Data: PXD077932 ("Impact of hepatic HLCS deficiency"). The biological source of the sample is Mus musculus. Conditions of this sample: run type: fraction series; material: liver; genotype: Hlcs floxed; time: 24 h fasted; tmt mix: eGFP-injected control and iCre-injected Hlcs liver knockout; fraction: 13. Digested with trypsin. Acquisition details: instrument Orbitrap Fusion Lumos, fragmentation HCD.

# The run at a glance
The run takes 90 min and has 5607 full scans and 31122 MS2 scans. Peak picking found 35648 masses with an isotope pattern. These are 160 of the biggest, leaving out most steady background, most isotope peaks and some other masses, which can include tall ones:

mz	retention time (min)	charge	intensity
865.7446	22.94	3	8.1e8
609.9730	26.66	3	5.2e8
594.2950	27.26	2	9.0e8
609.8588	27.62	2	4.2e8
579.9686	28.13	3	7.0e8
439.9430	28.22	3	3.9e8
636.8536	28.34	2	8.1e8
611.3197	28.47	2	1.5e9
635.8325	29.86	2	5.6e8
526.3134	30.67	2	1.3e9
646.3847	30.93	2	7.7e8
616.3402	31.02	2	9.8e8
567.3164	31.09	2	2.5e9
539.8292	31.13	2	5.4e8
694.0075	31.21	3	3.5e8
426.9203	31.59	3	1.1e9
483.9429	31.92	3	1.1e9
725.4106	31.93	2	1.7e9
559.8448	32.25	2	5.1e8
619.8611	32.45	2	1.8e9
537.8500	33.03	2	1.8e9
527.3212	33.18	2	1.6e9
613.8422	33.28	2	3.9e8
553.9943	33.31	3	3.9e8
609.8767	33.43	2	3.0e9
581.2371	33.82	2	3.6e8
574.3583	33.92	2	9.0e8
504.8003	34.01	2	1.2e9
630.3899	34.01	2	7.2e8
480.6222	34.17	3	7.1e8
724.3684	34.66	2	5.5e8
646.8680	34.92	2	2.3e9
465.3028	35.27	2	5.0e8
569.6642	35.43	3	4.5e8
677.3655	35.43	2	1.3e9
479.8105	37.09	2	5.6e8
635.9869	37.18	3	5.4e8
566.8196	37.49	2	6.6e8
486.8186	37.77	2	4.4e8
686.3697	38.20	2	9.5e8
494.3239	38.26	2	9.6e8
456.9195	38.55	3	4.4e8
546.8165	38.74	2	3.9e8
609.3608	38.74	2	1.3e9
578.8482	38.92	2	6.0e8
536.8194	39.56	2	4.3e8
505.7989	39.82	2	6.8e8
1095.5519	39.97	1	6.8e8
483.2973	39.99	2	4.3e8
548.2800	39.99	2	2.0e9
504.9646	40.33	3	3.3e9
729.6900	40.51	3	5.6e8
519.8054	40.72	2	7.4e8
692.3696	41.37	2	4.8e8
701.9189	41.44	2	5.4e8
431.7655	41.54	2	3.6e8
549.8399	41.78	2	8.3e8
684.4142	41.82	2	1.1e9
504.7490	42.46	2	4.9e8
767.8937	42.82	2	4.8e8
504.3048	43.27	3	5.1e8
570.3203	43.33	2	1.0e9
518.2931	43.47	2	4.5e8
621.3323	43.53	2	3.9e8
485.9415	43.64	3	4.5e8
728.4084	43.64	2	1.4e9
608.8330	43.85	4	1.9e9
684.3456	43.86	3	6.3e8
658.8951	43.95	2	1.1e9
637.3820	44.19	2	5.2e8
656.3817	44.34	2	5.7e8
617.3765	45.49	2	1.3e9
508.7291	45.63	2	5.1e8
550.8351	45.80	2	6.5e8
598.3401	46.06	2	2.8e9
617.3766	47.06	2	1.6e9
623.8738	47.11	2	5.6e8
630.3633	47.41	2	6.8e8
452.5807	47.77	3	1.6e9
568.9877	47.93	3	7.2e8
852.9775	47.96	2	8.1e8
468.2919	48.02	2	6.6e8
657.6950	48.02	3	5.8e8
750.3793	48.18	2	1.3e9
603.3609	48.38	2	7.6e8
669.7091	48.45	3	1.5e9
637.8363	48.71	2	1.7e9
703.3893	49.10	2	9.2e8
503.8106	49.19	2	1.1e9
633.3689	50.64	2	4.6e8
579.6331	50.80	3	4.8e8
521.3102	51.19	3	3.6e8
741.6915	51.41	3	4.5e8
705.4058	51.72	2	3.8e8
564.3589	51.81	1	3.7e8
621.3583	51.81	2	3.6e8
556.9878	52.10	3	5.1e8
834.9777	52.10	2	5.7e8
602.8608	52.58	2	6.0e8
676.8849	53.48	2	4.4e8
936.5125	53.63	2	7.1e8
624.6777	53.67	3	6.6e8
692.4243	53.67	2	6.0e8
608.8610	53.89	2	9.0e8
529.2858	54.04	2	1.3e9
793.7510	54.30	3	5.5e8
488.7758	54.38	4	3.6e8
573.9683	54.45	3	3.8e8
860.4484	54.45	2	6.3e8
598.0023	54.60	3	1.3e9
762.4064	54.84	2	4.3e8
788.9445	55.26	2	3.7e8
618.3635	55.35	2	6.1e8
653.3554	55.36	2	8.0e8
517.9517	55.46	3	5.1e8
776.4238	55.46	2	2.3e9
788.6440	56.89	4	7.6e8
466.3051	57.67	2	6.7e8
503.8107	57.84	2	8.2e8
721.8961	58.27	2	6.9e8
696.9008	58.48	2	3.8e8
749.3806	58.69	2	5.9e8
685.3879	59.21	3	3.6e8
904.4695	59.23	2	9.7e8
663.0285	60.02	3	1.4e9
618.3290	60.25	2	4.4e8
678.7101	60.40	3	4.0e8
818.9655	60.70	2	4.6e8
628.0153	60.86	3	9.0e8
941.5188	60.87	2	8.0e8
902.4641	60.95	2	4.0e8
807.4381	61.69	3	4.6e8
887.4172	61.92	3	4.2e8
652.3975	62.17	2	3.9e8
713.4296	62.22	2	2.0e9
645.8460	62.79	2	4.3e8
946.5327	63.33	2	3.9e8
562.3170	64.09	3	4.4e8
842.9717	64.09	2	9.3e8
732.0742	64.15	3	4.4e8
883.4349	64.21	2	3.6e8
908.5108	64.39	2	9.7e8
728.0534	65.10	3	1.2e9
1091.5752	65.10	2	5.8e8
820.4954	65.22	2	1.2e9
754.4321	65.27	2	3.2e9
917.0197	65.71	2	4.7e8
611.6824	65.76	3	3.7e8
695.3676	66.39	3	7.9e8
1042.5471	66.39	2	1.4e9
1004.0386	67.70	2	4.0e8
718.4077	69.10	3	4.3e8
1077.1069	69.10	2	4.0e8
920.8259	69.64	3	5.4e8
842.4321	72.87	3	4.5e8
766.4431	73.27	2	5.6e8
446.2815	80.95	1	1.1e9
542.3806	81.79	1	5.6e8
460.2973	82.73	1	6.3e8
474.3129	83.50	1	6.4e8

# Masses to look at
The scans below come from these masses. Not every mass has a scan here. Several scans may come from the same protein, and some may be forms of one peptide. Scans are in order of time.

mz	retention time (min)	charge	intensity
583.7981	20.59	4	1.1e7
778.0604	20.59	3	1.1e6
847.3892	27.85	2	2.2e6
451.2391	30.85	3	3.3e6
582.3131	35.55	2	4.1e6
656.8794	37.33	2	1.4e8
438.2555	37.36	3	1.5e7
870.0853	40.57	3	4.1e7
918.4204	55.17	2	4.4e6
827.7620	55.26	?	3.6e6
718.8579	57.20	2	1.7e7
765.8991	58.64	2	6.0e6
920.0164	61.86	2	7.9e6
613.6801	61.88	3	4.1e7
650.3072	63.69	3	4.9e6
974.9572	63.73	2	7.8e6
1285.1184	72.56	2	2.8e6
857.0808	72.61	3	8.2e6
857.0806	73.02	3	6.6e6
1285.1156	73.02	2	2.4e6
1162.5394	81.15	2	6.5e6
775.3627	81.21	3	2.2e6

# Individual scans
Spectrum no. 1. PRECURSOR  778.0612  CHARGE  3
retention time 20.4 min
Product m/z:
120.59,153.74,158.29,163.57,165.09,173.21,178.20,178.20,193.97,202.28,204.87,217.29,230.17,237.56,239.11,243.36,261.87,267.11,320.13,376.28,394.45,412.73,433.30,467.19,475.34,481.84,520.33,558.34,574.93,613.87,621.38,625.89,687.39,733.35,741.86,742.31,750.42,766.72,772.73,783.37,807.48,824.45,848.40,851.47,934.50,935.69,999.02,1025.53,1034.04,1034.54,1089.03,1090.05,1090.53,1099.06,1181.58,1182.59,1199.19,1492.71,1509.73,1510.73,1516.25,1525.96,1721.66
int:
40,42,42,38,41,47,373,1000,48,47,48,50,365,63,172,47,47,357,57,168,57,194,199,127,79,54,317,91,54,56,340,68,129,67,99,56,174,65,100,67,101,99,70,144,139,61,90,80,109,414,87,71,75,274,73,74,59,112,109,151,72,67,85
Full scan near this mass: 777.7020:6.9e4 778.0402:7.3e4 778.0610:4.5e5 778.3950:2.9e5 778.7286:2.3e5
Putative peptide: HEAEK[+229.1629]PETSENTETSGK[+229.1629]
Confidence: 99%
Fragment annotation: cleaved tag at 230.17 | a2 at 239.11 | b2 at 267.11 | b3-18 at 320.13 | y1 at 376.28 | b5^2 at 412.73 | y2 at 433.30 | b4 at 467.19 | y3 at 520.33 | AEK[+229.1629] internal at 558.34 | y4 at 621.38 | EAEK[+229.1629] internal at 687.39 | y5 at 750.42 | b12-17^2 at 783.37 | b5 at 824.45 | y6 at 851.47 | y9 at 1181.58 | y9 13C at 1182.59

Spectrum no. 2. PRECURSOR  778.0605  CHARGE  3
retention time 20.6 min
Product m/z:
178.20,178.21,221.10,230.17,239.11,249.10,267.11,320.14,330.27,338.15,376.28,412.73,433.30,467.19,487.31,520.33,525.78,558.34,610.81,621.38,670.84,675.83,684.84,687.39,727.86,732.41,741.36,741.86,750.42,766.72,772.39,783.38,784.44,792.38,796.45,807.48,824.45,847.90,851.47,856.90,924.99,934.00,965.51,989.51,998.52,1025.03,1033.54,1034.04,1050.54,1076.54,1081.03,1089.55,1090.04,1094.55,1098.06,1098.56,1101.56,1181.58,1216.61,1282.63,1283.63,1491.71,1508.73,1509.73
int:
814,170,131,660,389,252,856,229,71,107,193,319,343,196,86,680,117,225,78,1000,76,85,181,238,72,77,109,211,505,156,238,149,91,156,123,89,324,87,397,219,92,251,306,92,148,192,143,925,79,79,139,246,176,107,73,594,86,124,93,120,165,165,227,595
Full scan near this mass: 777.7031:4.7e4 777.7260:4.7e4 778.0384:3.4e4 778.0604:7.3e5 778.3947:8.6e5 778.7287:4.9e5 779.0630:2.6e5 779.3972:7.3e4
The same precursor as scan 1 and at about the same time. The peaks in common include scan 1's b5^2, y1, y2, y3, y4, y5, y6 and y9.
Putative peptide: HEAEK[+229.1629]PETSENTETSGK[+229.1629]
Confidence: 99%
Fragment annotation: cleaved tag at 230.17 | a2 at 239.11 | b2-18 at 249.10 | b2 at 267.11 | b3-18 at 320.14 | b3 at 338.15 | y1 at 376.28 | b5^2 at 412.73 | y2 at 433.30 | b4 at 467.19 | EK[+229.1629] internal at 487.31 | y3 at 520.33 | b7^2 at 525.78 | AEK[+229.1629] internal at 558.34 | b9-18^2 at 610.81 | y4 at 621.38 | EAEK[+229.1629] internal at 687.39 | y5-18 at 732.41 | b11^2 at 741.36 | y5 at 750.42 | precursor-17^3 at 772.39 | a5 at 796.45 | b5 at 824.45 | y6 at 851.47 | y13-17^2 at 924.99 | y7 at 965.51 | y14-17^2 at 989.51 | y15-17^2 at 1025.03 | y15^2 at 1033.54 | b7 at 1050.54 | y8-18 at 1076.54 | y16-17^2 at 1089.55 | y8 at 1094.55 | y16^2 at 1098.06 | y9 at 1181.58 | y10 at 1282.63 | y10 13C at 1283.63 | y12 at 1508.73

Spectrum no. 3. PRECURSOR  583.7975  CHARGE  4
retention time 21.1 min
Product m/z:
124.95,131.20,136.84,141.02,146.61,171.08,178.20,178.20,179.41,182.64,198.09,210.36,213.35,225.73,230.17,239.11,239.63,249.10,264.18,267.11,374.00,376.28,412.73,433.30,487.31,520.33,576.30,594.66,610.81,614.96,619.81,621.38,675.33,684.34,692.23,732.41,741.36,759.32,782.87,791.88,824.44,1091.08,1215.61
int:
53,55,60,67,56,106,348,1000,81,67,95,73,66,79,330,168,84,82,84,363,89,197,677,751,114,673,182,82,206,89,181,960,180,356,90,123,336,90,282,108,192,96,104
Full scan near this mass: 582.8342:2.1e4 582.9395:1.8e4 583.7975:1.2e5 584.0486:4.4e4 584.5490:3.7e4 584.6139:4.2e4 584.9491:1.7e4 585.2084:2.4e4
Same neutral mass as scan 1, at another charge. The peaks in common include scan 1's b2, b5, b5^2, y1, y2, y3 and y4.
Putative peptide: HEAEK[+229.1629]PETSENTETSGK[+229.1629]
Confidence: 99%
Fragment annotation: cleaved tag at 230.17 | a2 at 239.11 | b2-18 at 249.10 | b2 at 267.11 | y1 at 376.28 | b5^2 at 412.73 | y2 at 433.30 | EK[+229.1629] internal at 487.31 | y3 at 520.33 | b8^2 at 576.30 | b9-18^2 at 610.81 | b9^2 at 619.81 | y4 at 621.38 | b10-18^2 at 675.33 | b10^2 at 684.34 | y5-18 at 732.41 | b11^2 at 741.36 | b12-18^2 at 782.87 | b12^2 at 791.88 | b5 at 824.44

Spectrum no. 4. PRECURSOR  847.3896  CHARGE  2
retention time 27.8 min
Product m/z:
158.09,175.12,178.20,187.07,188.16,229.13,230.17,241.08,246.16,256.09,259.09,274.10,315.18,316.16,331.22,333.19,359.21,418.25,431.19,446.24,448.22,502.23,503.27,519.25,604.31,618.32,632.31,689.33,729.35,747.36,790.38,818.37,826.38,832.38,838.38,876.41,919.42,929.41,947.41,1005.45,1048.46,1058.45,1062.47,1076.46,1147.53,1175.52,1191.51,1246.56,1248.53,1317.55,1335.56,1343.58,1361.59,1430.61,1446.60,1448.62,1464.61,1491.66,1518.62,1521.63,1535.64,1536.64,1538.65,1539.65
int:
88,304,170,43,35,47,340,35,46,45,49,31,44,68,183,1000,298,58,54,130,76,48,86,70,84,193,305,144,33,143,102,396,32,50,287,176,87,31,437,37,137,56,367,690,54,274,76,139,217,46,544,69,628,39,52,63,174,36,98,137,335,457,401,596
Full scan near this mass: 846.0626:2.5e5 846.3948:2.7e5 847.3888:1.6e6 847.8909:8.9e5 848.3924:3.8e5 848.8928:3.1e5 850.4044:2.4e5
Putative peptide: [+229.1629]-ESGEGEEEVADSAR
Confidence: 99%
Fragment annotation: y1-17 at 158.09 | y1 at 175.12 | GE internal at 187.07 | y2-17 at 229.13 | cleaved tag at 230.17 | EE-18 internal at 241.08 | y2 at 246.16 | SGE-18 internal at 256.09 | EE internal at 259.09 | SGE internal at 274.10 | y3-18 at 315.18 | y3-17 at 316.16 | a1 at 331.22 | y3 at 333.19 | b1 at 359.21 | a2 at 418.25 | y4-17 at 431.19 | b2 at 446.24 | y4 at 448.22 | y5-17 at 502.23 | b3 at 503.27 | y5 at 519.25 | a4 at 604.31 | y6 at 618.32 | b4 at 632.31 | b5 at 689.33 | y7-18 at 729.35 | y7 at 747.36 | a6 at 790.38 | b6 at 818.37 | precursor-18^2 at 838.38 | y8 at 876.41 | a7 at 919.42 | b7-18 at 929.41 | b7 at 947.41 | y9 at 1005.45 | a8 at 1048.46 | b8-18 at 1058.45 | y10 at 1062.47 | b8 at 1076.46 | a9 at 1147.53 | b9 at 1175.52 | y11 at 1191.51 | b10 at 1246.56 | y12 at 1248.53 | y13-18 at 1317.55 | y13 at 1335.56 | b11-18 at 1343.58 | b11 at 1361.59 | b12-18 at 1430.61 | b12 at 1448.62

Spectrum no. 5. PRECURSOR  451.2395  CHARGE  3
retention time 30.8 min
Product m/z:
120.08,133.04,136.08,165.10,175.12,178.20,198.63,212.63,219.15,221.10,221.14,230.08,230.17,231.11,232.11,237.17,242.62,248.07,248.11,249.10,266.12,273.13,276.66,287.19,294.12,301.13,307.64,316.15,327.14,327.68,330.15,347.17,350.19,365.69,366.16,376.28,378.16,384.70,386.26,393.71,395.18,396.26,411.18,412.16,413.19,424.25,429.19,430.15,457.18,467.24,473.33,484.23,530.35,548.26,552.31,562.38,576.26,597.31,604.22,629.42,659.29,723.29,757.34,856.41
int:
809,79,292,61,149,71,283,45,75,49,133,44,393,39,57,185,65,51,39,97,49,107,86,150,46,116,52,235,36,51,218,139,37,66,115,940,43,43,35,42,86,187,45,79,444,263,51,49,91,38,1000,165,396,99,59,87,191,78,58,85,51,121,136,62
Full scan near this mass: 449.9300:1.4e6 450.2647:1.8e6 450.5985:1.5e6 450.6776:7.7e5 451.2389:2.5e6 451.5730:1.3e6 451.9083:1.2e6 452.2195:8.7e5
Putative peptide: FQHYM[+15.9949]VGPK[+229.1629]
Confidence: 98%
Fragment annotation: F immonium at 120.08 | Y immonium at 136.08 | cleaved tag at 230.17 | y2^2 at 237.17 | QH internal at 266.12 | HY-28 internal at 273.13 | HY internal at 301.13 | y1 at 376.28 | b3-18 at 395.18 | b3 at 413.19 | QHY internal at 429.19 | y2 at 473.33 | y3 at 530.35 | a4 at 548.26 | b4 at 576.26 | y4 at 629.42 | b5-64 at 659.29 | b5 at 723.29

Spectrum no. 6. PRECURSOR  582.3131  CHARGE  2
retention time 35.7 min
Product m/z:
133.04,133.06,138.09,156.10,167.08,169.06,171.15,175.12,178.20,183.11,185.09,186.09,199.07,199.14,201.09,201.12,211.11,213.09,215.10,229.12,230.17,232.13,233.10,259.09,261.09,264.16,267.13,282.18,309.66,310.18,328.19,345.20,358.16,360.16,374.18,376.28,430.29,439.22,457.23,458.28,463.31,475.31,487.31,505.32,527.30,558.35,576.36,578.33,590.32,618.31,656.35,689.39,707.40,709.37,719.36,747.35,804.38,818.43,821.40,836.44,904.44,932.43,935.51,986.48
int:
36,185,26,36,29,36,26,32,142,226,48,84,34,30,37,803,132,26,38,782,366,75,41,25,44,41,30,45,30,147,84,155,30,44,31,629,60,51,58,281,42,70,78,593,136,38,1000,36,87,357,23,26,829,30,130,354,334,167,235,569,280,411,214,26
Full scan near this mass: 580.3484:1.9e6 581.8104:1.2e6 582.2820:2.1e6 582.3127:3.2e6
Putative peptide: EVVEMAEK[+229.1629]
Confidence: 99%
Fragment annotation: VV-28 internal at 171.15 | VV internal at 199.14 | AE internal at 201.09 | a2 at 201.12 | b2-18 at 211.11 | b2 at 229.12 | cleaved tag at 230.17 | EM-28 internal at 233.10 | EM internal at 261.09 | b3-18 at 310.18 | b3 at 328.19 | y4-18^2 at 345.20 | VEM internal at 360.16 | y1 at 376.28 | b4-18 at 439.22 | b4 at 457.23 | y2-18 at 487.31 | y2 at 505.32 | y3-18 at 558.35 | y3 at 576.36 | y4-18 at 689.39 | y4 at 707.40 | y5-18 at 818.43 | y5 at 836.44 | y6 at 935.51

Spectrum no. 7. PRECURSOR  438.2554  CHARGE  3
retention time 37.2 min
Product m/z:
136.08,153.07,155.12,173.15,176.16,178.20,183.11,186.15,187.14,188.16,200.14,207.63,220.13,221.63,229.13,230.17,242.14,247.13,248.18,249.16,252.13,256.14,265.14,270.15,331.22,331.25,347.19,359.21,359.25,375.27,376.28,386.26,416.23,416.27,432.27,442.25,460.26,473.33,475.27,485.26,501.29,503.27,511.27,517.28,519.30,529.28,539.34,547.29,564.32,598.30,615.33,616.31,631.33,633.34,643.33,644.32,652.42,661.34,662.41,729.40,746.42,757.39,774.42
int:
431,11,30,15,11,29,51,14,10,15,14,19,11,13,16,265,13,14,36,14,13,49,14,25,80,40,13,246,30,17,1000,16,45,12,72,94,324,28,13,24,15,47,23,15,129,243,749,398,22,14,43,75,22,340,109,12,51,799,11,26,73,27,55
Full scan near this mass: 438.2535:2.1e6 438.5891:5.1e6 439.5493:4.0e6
Putative peptide: [+229.1629]-ETSNLYK[+229.1629]
Confidence: 99%
Fragment annotation: Y immonium at 136.08 | cleaved tag at 230.17 | a1 at 331.22 | b1 at 359.21 | y1-17 at 359.25 | y1 at 376.28 | a2 at 432.27 | b2-18 at 442.25 | b2 at 460.26 | a3 at 519.30 | b3-18 at 529.28 | y2 at 539.34 | b3 at 547.29 | a4 at 633.34 | b4-18 at 643.33 | y3 at 652.42 | b4 at 661.34 | a5 at 746.42 | b5-17 at 757.39 | b5 at 774.42

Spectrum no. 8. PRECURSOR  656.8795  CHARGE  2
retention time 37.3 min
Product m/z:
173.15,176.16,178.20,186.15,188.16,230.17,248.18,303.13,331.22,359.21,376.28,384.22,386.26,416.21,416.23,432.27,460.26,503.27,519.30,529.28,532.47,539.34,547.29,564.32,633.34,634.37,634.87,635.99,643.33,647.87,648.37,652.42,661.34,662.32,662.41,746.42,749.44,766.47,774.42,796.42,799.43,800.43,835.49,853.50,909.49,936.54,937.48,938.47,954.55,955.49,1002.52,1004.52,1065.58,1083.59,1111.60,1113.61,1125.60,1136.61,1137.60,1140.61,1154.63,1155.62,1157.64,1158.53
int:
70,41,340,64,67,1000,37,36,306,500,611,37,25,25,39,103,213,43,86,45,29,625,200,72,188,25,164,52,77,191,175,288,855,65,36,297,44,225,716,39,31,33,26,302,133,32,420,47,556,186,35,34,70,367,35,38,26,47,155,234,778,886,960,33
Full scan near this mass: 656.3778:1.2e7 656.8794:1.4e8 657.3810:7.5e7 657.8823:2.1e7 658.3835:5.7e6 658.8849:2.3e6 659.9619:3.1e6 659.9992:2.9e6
Same neutral mass as scan 7, in a different charge state and at about the same time. Shared peaks include that scan's b1, b2, b3, b4, b5, y1, y2 and y3.
Putative peptide: [+229.1629]-ETSNLYK[+229.1629]
Confidence: 99%
Fragment annotation: cleaved tag at 230.17 | TSN internal at 303.13 | a1 at 331.22 | b1 at 359.21 | y1 at 376.28 | TSNL internal at 416.21 | a2 at 432.27 | b2 at 460.26 | a3 at 519.30 | b3-18 at 529.28 | y2 at 539.34 | b3 at 547.29 | a4 at 633.34 | b4-18 at 643.33 | precursor-18^2 at 647.87 | precursor-17^2 at 648.37 | y3 at 652.42 | b4 at 661.34 | a5 at 746.42 | y4-17 at 749.44 | y4 at 766.47 | b5 at 774.42 | y5-18 at 835.49 | y5 at 853.50 | a6 at 909.49 | y6-18 at 936.54 | b6 at 937.48 | y6 at 954.55

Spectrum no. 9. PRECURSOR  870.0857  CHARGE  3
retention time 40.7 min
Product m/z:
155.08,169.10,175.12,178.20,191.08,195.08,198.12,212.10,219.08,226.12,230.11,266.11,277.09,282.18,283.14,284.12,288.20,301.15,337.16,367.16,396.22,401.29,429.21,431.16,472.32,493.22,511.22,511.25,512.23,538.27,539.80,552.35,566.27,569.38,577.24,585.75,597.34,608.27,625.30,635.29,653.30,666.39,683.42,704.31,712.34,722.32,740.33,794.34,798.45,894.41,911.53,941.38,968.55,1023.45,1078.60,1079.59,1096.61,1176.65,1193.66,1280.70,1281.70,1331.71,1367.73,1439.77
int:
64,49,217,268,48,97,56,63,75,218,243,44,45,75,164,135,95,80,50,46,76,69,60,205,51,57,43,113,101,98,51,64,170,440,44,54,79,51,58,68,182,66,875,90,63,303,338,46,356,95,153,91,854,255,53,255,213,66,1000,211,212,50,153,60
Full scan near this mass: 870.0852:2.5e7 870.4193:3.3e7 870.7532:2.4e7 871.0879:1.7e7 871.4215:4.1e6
Putative peptide: TQAQHSSPGEM[+15.9949]ASSPQGLDNPALLR
Confidence: 99%
Fragment annotation: PG internal at 155.08 | PA internal at 169.10 | y1 at 175.12 | M[+15.9949]A-28 internal at 191.08 | PQ-28 internal at 198.12 | b2-18 at 212.10 | M[+15.9949]A internal at 219.08 | PQ internal at 226.12 | b2 at 230.11 | EM[+15.9949] internal at 277.09 | PAL internal at 282.18 | b3-18 at 283.14 | b3-17 at 284.12 | y2 at 288.20 | b3 at 301.15 | AQH internal at 337.16 | PQGL internal at 396.22 | y3 at 401.29 | b4 at 429.21 | PGEM[+15.9949] internal at 431.16 | y4 at 472.32 | PQGLD internal at 511.25 | b10^2 at 512.23 | a5 at 538.27 | y10-18^2 at 539.80 | y5-17 at 552.35 | b5 at 566.27 | y5 at 569.38 | b11^2 at 585.75 | y11^2 at 597.34 | PQGLDN internal at 625.30 | b6-18 at 635.29 | b6 at 653.30 | y6-17 at 666.39 | y6 at 683.42 | a7 at 712.34 | b7-18 at 722.32 | b7 at 740.33 | y7 at 798.45 | b9 at 894.41 | y8 at 911.53 | y9 at 968.55 | b10 at 1023.45 | y10-18 at 1078.60 | y10-17 at 1079.59 | y10 at 1096.61 | y11-17 at 1176.65 | y11 at 1193.66 | y12 at 1280.70 | y12 13C at 1281.70 | y13 at 1367.73

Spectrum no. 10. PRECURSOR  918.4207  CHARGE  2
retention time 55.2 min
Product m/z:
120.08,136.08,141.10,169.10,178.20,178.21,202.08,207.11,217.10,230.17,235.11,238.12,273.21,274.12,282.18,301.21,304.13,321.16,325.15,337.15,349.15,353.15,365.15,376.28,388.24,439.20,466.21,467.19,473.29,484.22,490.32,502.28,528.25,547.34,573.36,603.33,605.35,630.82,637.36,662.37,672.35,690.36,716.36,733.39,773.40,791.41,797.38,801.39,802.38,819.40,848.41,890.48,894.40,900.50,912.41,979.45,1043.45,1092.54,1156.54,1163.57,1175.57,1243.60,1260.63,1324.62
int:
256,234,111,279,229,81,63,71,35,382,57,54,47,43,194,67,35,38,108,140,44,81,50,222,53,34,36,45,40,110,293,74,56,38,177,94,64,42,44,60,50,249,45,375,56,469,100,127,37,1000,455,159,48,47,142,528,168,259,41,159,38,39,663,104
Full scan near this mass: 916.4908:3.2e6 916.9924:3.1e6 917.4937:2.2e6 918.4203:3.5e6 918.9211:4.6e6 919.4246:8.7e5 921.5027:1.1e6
Putative peptide: FSGGYPALMDC[+57.0215]M[+15.9949]NK[+229.1629]
Confidence: 99%
Fragment annotation: F immonium at 120.08 | Y immonium at 136.08 | SGG internal at 202.08 | a2 at 207.11 | b2-18 at 217.10 | cleaved tag at 230.17 | b2 at 235.11 | b3-18 at 274.12 | PAL internal at 282.18 | a4 at 321.16 | b4 at 349.15 | SGGY internal at 365.15 | y1 at 376.28 | y2-17 at 473.29 | y2 at 490.32 | PALMD internal at 528.25 | y3-64 at 573.36 | y3 at 637.36 | y4-64 at 733.39 | y4 at 797.38 | y5-64 at 848.41 | y5-18 at 894.40 | y5 at 912.41 | y6-64 at 979.45 | y6 at 1043.45 | y7-64 at 1092.54 | y7 at 1156.54 | y8-64 at 1163.57 | y9-64 at 1260.63 | y9 at 1324.62

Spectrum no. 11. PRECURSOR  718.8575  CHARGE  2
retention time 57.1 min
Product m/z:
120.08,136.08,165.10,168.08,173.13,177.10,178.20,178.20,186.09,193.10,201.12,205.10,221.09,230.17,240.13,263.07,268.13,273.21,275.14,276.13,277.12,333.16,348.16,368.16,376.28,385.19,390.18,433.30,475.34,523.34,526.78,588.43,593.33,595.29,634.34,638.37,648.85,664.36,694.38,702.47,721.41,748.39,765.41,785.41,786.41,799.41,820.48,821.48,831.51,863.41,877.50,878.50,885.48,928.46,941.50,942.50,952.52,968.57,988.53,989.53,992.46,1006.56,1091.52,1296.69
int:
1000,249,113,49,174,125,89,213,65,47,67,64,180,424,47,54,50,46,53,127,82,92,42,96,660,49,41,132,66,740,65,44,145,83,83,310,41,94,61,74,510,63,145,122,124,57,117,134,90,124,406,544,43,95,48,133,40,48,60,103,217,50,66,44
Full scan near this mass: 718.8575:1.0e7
Putative peptide: YGFQGVM[+15.9949]DFK[+229.1629]
Confidence: 99%
Fragment annotation: F immonium at 120.08 | Y immonium at 136.08 | a2 at 193.10 | b2 at 221.09 | cleaved tag at 230.17 | GFQ internal at 333.16 | b3 at 368.16 | y1 at 376.28 | GFQG internal at 390.18 | y2 at 523.34 | y3 at 638.37 | y4-64 at 721.41 | y4 at 785.41 | y4 13C at 786.41 | y5-64 at 820.48 | y6-64 at 877.50 | y6 at 941.50

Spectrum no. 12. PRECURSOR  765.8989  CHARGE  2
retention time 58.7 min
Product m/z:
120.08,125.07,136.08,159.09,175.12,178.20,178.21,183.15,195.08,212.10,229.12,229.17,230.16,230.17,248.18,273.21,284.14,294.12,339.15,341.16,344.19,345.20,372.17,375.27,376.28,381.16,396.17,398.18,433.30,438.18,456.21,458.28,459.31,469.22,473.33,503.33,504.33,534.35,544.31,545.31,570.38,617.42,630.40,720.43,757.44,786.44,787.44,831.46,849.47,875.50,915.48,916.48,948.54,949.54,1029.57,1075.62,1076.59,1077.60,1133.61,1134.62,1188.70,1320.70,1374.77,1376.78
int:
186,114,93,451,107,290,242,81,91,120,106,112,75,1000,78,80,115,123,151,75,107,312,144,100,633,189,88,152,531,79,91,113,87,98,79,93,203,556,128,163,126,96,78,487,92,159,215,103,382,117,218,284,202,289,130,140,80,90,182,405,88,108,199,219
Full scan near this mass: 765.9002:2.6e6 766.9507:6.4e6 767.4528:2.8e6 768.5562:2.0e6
Putative peptide: NPWGQVEWTGK[+229.1629]
Confidence: 99%
Fragment annotation: W immonium at 159.09 | b2-17 at 195.08 | b2 at 212.10 | cleaved tag at 230.17 | PWG internal at 341.16 | WGQ internal at 372.17 | y1 at 376.28 | b3-17 at 381.16 | b3 at 398.18 | y2 at 433.30 | b4-17 at 438.18 | PWGQ internal at 469.22 | y3 at 534.35 | y4 at 720.43 | y5-18 at 831.46 | y5 at 849.47 | y6 at 948.54 | y7 at 1076.59 | y7 13C at 1077.60 | y8 at 1133.61

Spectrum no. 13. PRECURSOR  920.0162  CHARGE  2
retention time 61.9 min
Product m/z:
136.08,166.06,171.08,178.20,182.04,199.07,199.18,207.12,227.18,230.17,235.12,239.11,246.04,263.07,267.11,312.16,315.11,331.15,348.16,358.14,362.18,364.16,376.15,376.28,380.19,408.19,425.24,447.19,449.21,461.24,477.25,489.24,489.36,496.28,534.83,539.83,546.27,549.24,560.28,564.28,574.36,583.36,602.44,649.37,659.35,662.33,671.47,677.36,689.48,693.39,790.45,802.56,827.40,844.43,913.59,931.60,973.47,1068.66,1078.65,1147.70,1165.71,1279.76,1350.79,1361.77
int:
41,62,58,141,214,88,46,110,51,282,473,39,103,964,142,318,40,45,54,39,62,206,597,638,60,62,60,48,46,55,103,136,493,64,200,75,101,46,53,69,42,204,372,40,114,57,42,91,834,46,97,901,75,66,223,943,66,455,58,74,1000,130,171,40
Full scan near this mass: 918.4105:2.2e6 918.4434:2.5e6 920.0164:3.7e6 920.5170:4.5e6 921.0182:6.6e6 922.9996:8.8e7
Putative peptide: DM[+15.9949]LLANPHELSLLK[+229.1629]
Confidence: 99%
Fragment annotation: b2-64 at 199.07 | LL-28 internal at 199.18 | PH-28 internal at 207.12 | LL internal at 227.18 | cleaved tag at 230.17 | PH internal at 235.12 | HE-28 internal at 239.11 | b2 at 263.07 | HE internal at 267.11 | b3-64 at 312.16 | a3 at 348.16 | b3-18 at 358.14 | HEL-18 internal at 362.18 | PHE internal at 364.16 | b3 at 376.15 | y1 at 376.28 | HEL internal at 380.19 | b4-64 at 425.24 | a4 at 461.24 | PHEL internal at 477.25 | b4 at 489.24 | y2 at 489.36 | b5-64 at 496.28 | y7^2 at 534.83 | b5 at 560.28 | PHELS internal at 564.28 | y8-18^2 at 574.36 | y8^2 at 583.36 | y3 at 602.44 | y4-18 at 671.47 | PHELSL internal at 677.36 | y4 at 689.48 | y5 at 802.56 | b8-64 at 844.43 | y6-18 at 913.59 | y6 at 931.60 | b9-64 at 973.47 | y7 at 1068.66 | y8-18 at 1147.70 | y8 at 1165.71 | y9 at 1279.76 | y10 at 1350.79

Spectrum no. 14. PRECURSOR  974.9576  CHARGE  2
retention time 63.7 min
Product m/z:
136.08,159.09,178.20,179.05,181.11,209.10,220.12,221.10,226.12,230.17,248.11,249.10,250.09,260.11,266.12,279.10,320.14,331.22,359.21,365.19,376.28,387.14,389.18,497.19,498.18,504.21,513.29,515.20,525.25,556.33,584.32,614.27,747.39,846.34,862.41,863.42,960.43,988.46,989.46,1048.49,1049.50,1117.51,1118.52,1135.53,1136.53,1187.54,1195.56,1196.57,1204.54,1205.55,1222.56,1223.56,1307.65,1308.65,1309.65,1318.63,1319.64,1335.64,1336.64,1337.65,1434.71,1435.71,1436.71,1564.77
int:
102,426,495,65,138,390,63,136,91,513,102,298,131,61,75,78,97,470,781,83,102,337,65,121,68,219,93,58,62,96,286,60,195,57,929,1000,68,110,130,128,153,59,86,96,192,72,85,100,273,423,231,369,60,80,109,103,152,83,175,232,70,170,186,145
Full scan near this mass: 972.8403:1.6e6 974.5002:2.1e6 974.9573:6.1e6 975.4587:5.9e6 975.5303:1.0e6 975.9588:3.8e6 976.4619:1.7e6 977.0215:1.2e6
Putative peptide: [+229.1629]-EPGAYDWSSIVQHAC[+57.0215]
Confidence: 99%
Fragment annotation: Y immonium at 136.08 | W immonium at 159.09 | y1 at 179.05 | PGA internal at 226.12 | cleaved tag at 230.17 | y2 at 250.09 | a1 at 331.22 | b1 at 359.21 | VQH internal at 365.19 | y3 at 387.14 | PGAY internal at 389.18 | y4-18 at 497.19 | y4-17 at 498.18 | PGAYD internal at 504.21 | b3 at 513.29 | y4 at 515.20 | a4 at 556.33 | b4 at 584.32 | y5 at 614.27 | b5 at 747.39 | b6 at 862.41 | b6 13C at 863.42 | b7 at 1048.49 | b7 13C at 1049.50 | b8-18 at 1117.51 | b8 at 1135.53 | b9-18 at 1204.54 | b9 at 1222.56 | a10 at 1307.65 | a10 13C at 1308.65 | a10 13C2 at 1309.65 | b10 at 1335.64 | b11 at 1434.71

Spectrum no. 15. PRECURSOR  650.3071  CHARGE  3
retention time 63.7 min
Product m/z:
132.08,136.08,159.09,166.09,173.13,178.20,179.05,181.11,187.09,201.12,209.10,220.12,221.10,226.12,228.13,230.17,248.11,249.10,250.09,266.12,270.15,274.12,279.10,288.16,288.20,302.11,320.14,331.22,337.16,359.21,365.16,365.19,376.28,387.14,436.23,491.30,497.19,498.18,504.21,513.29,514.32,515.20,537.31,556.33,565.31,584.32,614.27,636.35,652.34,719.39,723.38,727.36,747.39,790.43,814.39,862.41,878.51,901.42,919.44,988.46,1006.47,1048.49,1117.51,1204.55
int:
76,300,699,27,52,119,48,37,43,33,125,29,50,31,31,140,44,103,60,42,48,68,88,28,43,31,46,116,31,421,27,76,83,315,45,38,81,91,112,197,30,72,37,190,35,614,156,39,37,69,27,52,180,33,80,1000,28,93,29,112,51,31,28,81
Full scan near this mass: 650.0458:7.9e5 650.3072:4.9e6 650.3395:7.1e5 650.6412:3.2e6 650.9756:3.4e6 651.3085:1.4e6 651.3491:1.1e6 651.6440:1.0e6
Same neutral mass as scan 14, in a different charge state and at about the same time. Shared peaks include that scan's b5, b6, b7, y1, y2, y3, y4 and y5.
Putative peptide: [+229.1629]-EPGAYDWSSIVQHAC[+57.0215]
Confidence: 99%
Fragment annotation: Y immonium at 136.08 | W immonium at 159.09 | SI-28 internal at 173.13 | y1 at 179.05 | HA-28 internal at 181.11 | SI internal at 201.12 | HA internal at 209.10 | PGA internal at 226.12 | VQ internal at 228.13 | cleaved tag at 230.17 | y2 at 250.09 | QH internal at 266.12 | SSI-18 internal at 270.15 | WS internal at 274.12 | YD internal at 279.10 | SSI internal at 288.16 | DW internal at 302.11 | a1 at 331.22 | QHA internal at 337.16 | b1 at 359.21 | VQH internal at 365.19 | y3 at 387.14 | VQHA internal at 436.23 | y4-18 at 497.19 | y4-17 at 498.18 | PGAYD internal at 504.21 | b3 at 513.29 | y4 at 515.20 | a4 at 556.33 | b4 at 584.32 | y5 at 614.27 | a5 at 719.39 | y6 at 727.36 | b5 at 747.39 | y7 at 814.39 | b6 at 862.41 | y8 at 901.42 | b7 at 1048.49 | b8-18 at 1117.51 | b9-18 at 1204.55

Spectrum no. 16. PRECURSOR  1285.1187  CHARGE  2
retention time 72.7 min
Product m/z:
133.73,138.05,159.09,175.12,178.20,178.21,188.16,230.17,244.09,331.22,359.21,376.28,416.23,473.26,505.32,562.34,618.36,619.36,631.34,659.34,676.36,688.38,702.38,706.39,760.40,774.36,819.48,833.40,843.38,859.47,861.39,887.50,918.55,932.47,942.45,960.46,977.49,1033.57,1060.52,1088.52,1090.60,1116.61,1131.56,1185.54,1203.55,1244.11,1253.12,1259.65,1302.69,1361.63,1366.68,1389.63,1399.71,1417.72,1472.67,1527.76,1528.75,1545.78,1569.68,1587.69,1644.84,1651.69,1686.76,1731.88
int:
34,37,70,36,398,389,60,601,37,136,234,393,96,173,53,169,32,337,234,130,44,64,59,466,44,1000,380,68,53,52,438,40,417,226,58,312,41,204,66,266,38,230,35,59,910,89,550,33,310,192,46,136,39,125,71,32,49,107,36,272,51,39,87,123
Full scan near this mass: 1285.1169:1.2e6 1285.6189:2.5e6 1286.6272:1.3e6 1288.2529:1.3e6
Putative peptide: [+229.1629]-EGGWDSVQDWM[+15.9949]DVLSGGEK[+229.1629]
Confidence: 99%
Fragment annotation: W immonium at 159.09 | cleaved tag at 230.17 | QD internal at 244.09 | a1 at 331.22 | b1 at 359.21 | y1 at 376.28 | b2 at 416.23 | b3 at 473.26 | y2 at 505.32 | y3 at 562.34 | y4 at 619.36 | a4 at 631.34 | b4 at 659.34 | y5-18 at 688.38 | y5 at 706.39 | b5 at 774.36 | y6 at 819.48 | a6 at 833.40 | b6-18 at 843.38 | b6 at 861.39 | y7 at 918.55 | a7 at 932.47 | b7-18 at 942.45 | b7 at 960.46 | y8 at 1033.57 | a8 at 1060.52 | b8 at 1088.52 | y9-64 at 1116.61 | b9-18 at 1185.54 | b9 at 1203.55 | precursor-64^2 at 1253.12 | y10-64 at 1302.69 | a10 at 1361.63 | y10 at 1366.68 | b10 at 1389.63 | y11-64 at 1417.72 | b11-64 at 1472.67 | y12-64 at 1545.78 | b12-64 at 1587.69 | y13-64 at 1644.84 | b12 at 1651.69 | b13-64 at 1686.76 | y14-64 at 1731.88

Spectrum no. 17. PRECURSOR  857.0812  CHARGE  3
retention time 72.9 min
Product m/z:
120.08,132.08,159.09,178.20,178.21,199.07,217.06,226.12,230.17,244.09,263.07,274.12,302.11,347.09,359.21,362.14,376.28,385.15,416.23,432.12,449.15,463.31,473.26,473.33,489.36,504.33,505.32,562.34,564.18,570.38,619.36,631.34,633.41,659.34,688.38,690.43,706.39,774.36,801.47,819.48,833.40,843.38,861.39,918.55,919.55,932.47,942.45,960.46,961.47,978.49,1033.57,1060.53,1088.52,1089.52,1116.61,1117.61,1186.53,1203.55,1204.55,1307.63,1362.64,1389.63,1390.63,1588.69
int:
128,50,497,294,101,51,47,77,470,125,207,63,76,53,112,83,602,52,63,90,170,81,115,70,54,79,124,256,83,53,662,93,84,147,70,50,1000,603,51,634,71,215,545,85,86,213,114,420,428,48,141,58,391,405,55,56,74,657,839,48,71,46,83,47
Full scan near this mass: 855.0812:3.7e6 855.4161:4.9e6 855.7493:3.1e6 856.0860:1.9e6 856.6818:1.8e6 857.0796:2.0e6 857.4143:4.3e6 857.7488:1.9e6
The same neutral mass as scan 16, in a different charge state and at about the same time. Recurring here: that scan's y1, y2, y3, y4, y5, y6, y7 and y8.
Putative peptide: [+229.1629]-EGGWDSVQDWM[+15.9949]DVLSGGEK[+229.1629]
Confidence: 99%
Fragment annotation: W immonium at 159.09 | cleaved tag at 230.17 | QD internal at 244.09 | M[+15.9949]D internal at 263.07 | WD-28 internal at 274.12 | WD internal at 302.11 | b1 at 359.21 | M[+15.9949]DV internal at 362.14 | y1 at 376.28 | b2 at 416.23 | DWM[+15.9949] internal at 449.15 | b3 at 473.26 | y2 at 505.32 | y3 at 562.34 | DWM[+15.9949]D internal at 564.18 | y4 at 619.36 | a4 at 631.34 | b4 at 659.34 | y5-18 at 688.38 | y5 at 706.39 | b5 at 774.36 | y6-18 at 801.47 | y6 at 819.48 | a6 at 833.40 | b6-18 at 843.38 | b6 at 861.39 | y7 at 918.55 | y7 13C at 919.55 | a7 at 932.47 | b7-18 at 942.45 | b7 at 960.46 | b7 13C at 961.47 | y8 at 1033.57 | a8 at 1060.53 | b8 at 1088.52 | b8 13C at 1089.52 | y9-64 at 1116.61 | y9-64 13C at 1117.61 | b9-17 at 1186.53 | b9 at 1203.55 | b9 13C at 1204.55 | b10 at 1389.63

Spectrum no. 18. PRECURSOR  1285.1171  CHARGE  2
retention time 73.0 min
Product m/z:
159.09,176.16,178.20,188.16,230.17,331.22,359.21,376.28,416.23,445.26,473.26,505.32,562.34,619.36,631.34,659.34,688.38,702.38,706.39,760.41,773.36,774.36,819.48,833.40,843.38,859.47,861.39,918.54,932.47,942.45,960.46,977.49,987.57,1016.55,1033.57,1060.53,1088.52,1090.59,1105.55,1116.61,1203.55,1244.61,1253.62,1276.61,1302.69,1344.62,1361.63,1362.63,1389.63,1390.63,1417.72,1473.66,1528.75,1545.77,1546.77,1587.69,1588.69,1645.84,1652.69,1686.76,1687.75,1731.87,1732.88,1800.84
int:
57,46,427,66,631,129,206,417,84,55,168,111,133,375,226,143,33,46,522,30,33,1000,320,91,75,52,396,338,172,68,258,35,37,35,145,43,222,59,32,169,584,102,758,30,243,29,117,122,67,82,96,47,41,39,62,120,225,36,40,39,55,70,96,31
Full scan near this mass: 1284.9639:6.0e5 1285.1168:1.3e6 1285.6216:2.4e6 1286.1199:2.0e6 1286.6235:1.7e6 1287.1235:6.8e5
The same neutral mass as scan 17, in a different charge state and at about the same time. Recurring here: that scan's y1, y2, y3, y4, y5, y6, y7 and y8.
Putative peptide: [+229.1629]-EGGWDSVQDWM[+15.9949]DVLSGGEK[+229.1629]
Confidence: 99%
Fragment annotation: W immonium at 159.09 | cleaved tag at 230.17 | a1 at 331.22 | b1 at 359.21 | y1 at 376.28 | b2 at 416.23 | a3 at 445.26 | b3 at 473.26 | y2 at 505.32 | y3 at 562.34 | y4 at 619.36 | a4 at 631.34 | b4 at 659.34 | y5-18 at 688.38 | y5 at 706.39 | b5 at 774.36 | y6 at 819.48 | a6 at 833.40 | b6-18 at 843.38 | b6 at 861.39 | y7 at 918.54 | a7 at 932.47 | b7-18 at 942.45 | b7 at 960.46 | y8-17 at 1016.55 | y8 at 1033.57 | a8 at 1060.53 | b8 at 1088.52 | y9-64 at 1116.61 | b9 at 1203.55 | precursor-17^2 at 1276.61 | y10-64 at 1302.69 | a10 at 1361.63 | a10 13C at 1362.63 | b10 at 1389.63 | b10 13C at 1390.63 | y11-64 at 1417.72 | y12-64 at 1545.77 | y12-64 13C at 1546.77 | b12-64 at 1587.69 | b12-64 13C at 1588.69 | b13-64 at 1686.76 | b13-64 13C at 1687.75 | y14-64 at 1731.87 | y14-64 13C at 1732.88

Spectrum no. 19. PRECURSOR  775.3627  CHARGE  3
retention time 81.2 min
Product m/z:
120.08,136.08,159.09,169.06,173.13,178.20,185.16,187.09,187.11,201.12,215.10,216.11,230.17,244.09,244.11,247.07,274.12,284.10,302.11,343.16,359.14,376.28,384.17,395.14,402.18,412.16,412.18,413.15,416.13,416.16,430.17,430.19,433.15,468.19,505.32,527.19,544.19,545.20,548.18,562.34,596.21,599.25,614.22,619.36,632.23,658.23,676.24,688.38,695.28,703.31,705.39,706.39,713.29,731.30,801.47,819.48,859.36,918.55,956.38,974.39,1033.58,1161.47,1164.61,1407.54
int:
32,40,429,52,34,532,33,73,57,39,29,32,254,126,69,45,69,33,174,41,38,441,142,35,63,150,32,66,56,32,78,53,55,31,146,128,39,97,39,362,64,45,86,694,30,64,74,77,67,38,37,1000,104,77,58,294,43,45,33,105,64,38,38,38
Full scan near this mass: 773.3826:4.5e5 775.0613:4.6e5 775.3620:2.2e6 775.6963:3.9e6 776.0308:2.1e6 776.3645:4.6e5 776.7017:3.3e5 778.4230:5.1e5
Against scan 18, this peptide measures about 245.15 Da lighter. The peaks in common include scan 18's y1, y2, y3, y4, y5, y6, y7 and y8.
Putative peptide: EGGWDSVQDWMDVLSGGEK[+229.1629]
Confidence: 99%
Fragment annotation: W immonium at 159.09 | b2-18 at 169.06 | LS-28 internal at 173.13 | SV internal at 187.11 | LS internal at 201.12 | DV internal at 215.10 | GW-28 internal at 216.11 | cleaved tag at 230.17 | b3 at 244.09 | GW internal at 244.11 | MD internal at 247.07 | WD-28 internal at 274.12 | WD internal at 302.11 | VQD internal at 343.16 | GWD internal at 359.14 | y1 at 376.28 | a4 at 402.18 | b4-18 at 412.16 | GGWD internal at 416.16 | b4 at 430.17 | DSVQ internal at 430.19 | DWM internal at 433.15 | y2 at 505.32 | b5-18 at 527.19 | b5 at 545.20 | DWMD internal at 548.18 | y3 at 562.34 | b6-18 at 614.22 | y4 at 619.36 | b6 at 632.23 | y5-18 at 688.38 | a7 at 703.31 | y5 at 706.39 | b7-18 at 713.29 | b7 at 731.30 | y6-18 at 801.47 | y6 at 819.48 | b8 at 859.36 | y7 at 918.55 | b9-18 at 956.38 | b9 at 974.39 | y8 at 1033.58 | y9 at 1164.61

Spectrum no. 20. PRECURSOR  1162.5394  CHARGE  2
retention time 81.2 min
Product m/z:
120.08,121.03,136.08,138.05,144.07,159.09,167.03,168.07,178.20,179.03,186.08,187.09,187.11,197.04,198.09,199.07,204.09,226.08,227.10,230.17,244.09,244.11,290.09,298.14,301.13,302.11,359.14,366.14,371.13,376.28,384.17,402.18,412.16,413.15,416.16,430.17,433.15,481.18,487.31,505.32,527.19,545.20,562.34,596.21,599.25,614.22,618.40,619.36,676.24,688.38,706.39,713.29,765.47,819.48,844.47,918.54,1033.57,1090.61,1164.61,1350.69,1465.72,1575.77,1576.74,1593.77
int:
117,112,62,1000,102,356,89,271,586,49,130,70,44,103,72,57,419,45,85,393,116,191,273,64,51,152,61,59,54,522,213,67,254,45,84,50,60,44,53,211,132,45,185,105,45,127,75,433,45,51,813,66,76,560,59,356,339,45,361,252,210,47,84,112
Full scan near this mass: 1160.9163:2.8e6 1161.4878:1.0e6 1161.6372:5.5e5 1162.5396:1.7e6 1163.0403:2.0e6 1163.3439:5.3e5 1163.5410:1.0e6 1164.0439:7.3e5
Same neutral mass as scan 19, at another charge and at about the same time. Recurring here: scan 19's y2, y3, y4, y5, y6, y7, y8 and y9.
Putative peptide: EGGWDSVQDWMDVLSGGEK[+229.1629]
Confidence: 99%
Fragment annotation: W immonium at 159.09 | SV internal at 187.11 | b3-18 at 226.08 | cleaved tag at 230.17 | b3 at 244.09 | GW internal at 244.11 | GGW internal at 301.13 | WD internal at 302.11 | GWD internal at 359.14 | y1 at 376.28 | a4 at 402.18 | b4-18 at 412.16 | GGWD internal at 416.16 | b4 at 430.17 | DWM internal at 433.15 | y2-18 at 487.31 | y2 at 505.32 | b5-18 at 527.19 | b5 at 545.20 | y3 at 562.34 | b6-18 at 614.22 | y4 at 619.36 | y5-18 at 688.38 | y5 at 706.39 | b7-18 at 713.29 | y6 at 819.48 | y7 at 918.54 | y8 at 1033.57 | y9 at 1164.61 | y10 at 1350.69 | y11 at 1465.72 | y12-18 at 1575.77 | y12-17 at 1576.74 | y12 at 1593.77

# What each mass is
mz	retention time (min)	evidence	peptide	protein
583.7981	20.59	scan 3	HEAEK[+229.1629]PETSENTETSGK[+229.1629]	Lima1
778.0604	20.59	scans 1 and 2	HEAEK[+229.1629]PETSENTETSGK[+229.1629]	Lima1
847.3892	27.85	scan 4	[+229.1629]-ESGEGEEEVADSAR	Lrrc47
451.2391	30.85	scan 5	FQHYM[+15.9949]VGPK[+229.1629]	Inmt
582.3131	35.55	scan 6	EVVEMAEK[+229.1629]	Phyh
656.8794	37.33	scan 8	[+229.1629]-ETSNLYK[+229.1629]	Nipsnap1
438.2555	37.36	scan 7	[+229.1629]-ETSNLYK[+229.1629]	Nipsnap1
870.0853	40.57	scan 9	TQAQHSSPGEM[+15.9949]ASSPQGLDNPALLR	Ddi2
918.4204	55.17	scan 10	FSGGYPALMDC[+57.0215]M[+15.9949]NK[+229.1629]	Nipsnap1
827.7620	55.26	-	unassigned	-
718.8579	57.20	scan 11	YGFQGVM[+15.9949]DFK[+229.1629]	Phyh
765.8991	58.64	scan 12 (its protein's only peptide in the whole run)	NPWGQVEWTGK[+229.1629]	Capn2 (rests on one peptide)
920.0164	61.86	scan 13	DM[+15.9949]LLANPHELSLLK[+229.1629]	Ddi2
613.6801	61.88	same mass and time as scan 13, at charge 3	DM[+15.9949]LLANPHELSLLK[+229.1629]	Ddi2
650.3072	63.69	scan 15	[+229.1629]-EPGAYDWSSIVQHAC[+57.0215]	Inmt
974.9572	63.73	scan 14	[+229.1629]-EPGAYDWSSIVQHAC[+57.0215]	Inmt
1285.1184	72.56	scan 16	[+229.1629]-EGGWDSVQDWM[+15.9949]DVLSGGEK[+229.1629]	Abcd3
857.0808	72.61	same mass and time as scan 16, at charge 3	[+229.1629]-EGGWDSVQDWM[+15.9949]DVLSGGEK[+229.1629]	Abcd3
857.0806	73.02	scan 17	[+229.1629]-EGGWDSVQDWM[+15.9949]DVLSGGEK[+229.1629]	Abcd3
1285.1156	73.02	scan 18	[+229.1629]-EGGWDSVQDWM[+15.9949]DVLSGGEK[+229.1629]	Abcd3
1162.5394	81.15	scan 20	EGGWDSVQDWMDVLSGGEK[+229.1629]	Abcd3
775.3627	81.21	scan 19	EGGWDSVQDWMDVLSGGEK[+229.1629]	Abcd3

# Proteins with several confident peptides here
- Scans 5, 14 and 15: 2 peptides of Indolethylamine N-methyltransferase (Inmt, P40936). These scans cover residues 102-116 and 202-210 of its 264 residues.
- Scans 6 and 11: 2 peptides of Phytanoyl-CoA dioxygenase, peroxisomal (Phyh, O35386). These scans cover residues 303-310 and 312-321 of its 338 residues.
- Scans 7, 8 and 10: 2 peptides of Protein NipSnap homolog 1 (Nipsnap1, O55125). These scans cover residues 67-73 and 128-141 of its 284 residues.
- Scans 9 and 13: 2 peptides of Protein DDI1 homolog 2 (Ddi2, A2ADY9). These scans cover residues 115-153 of its 399 residues.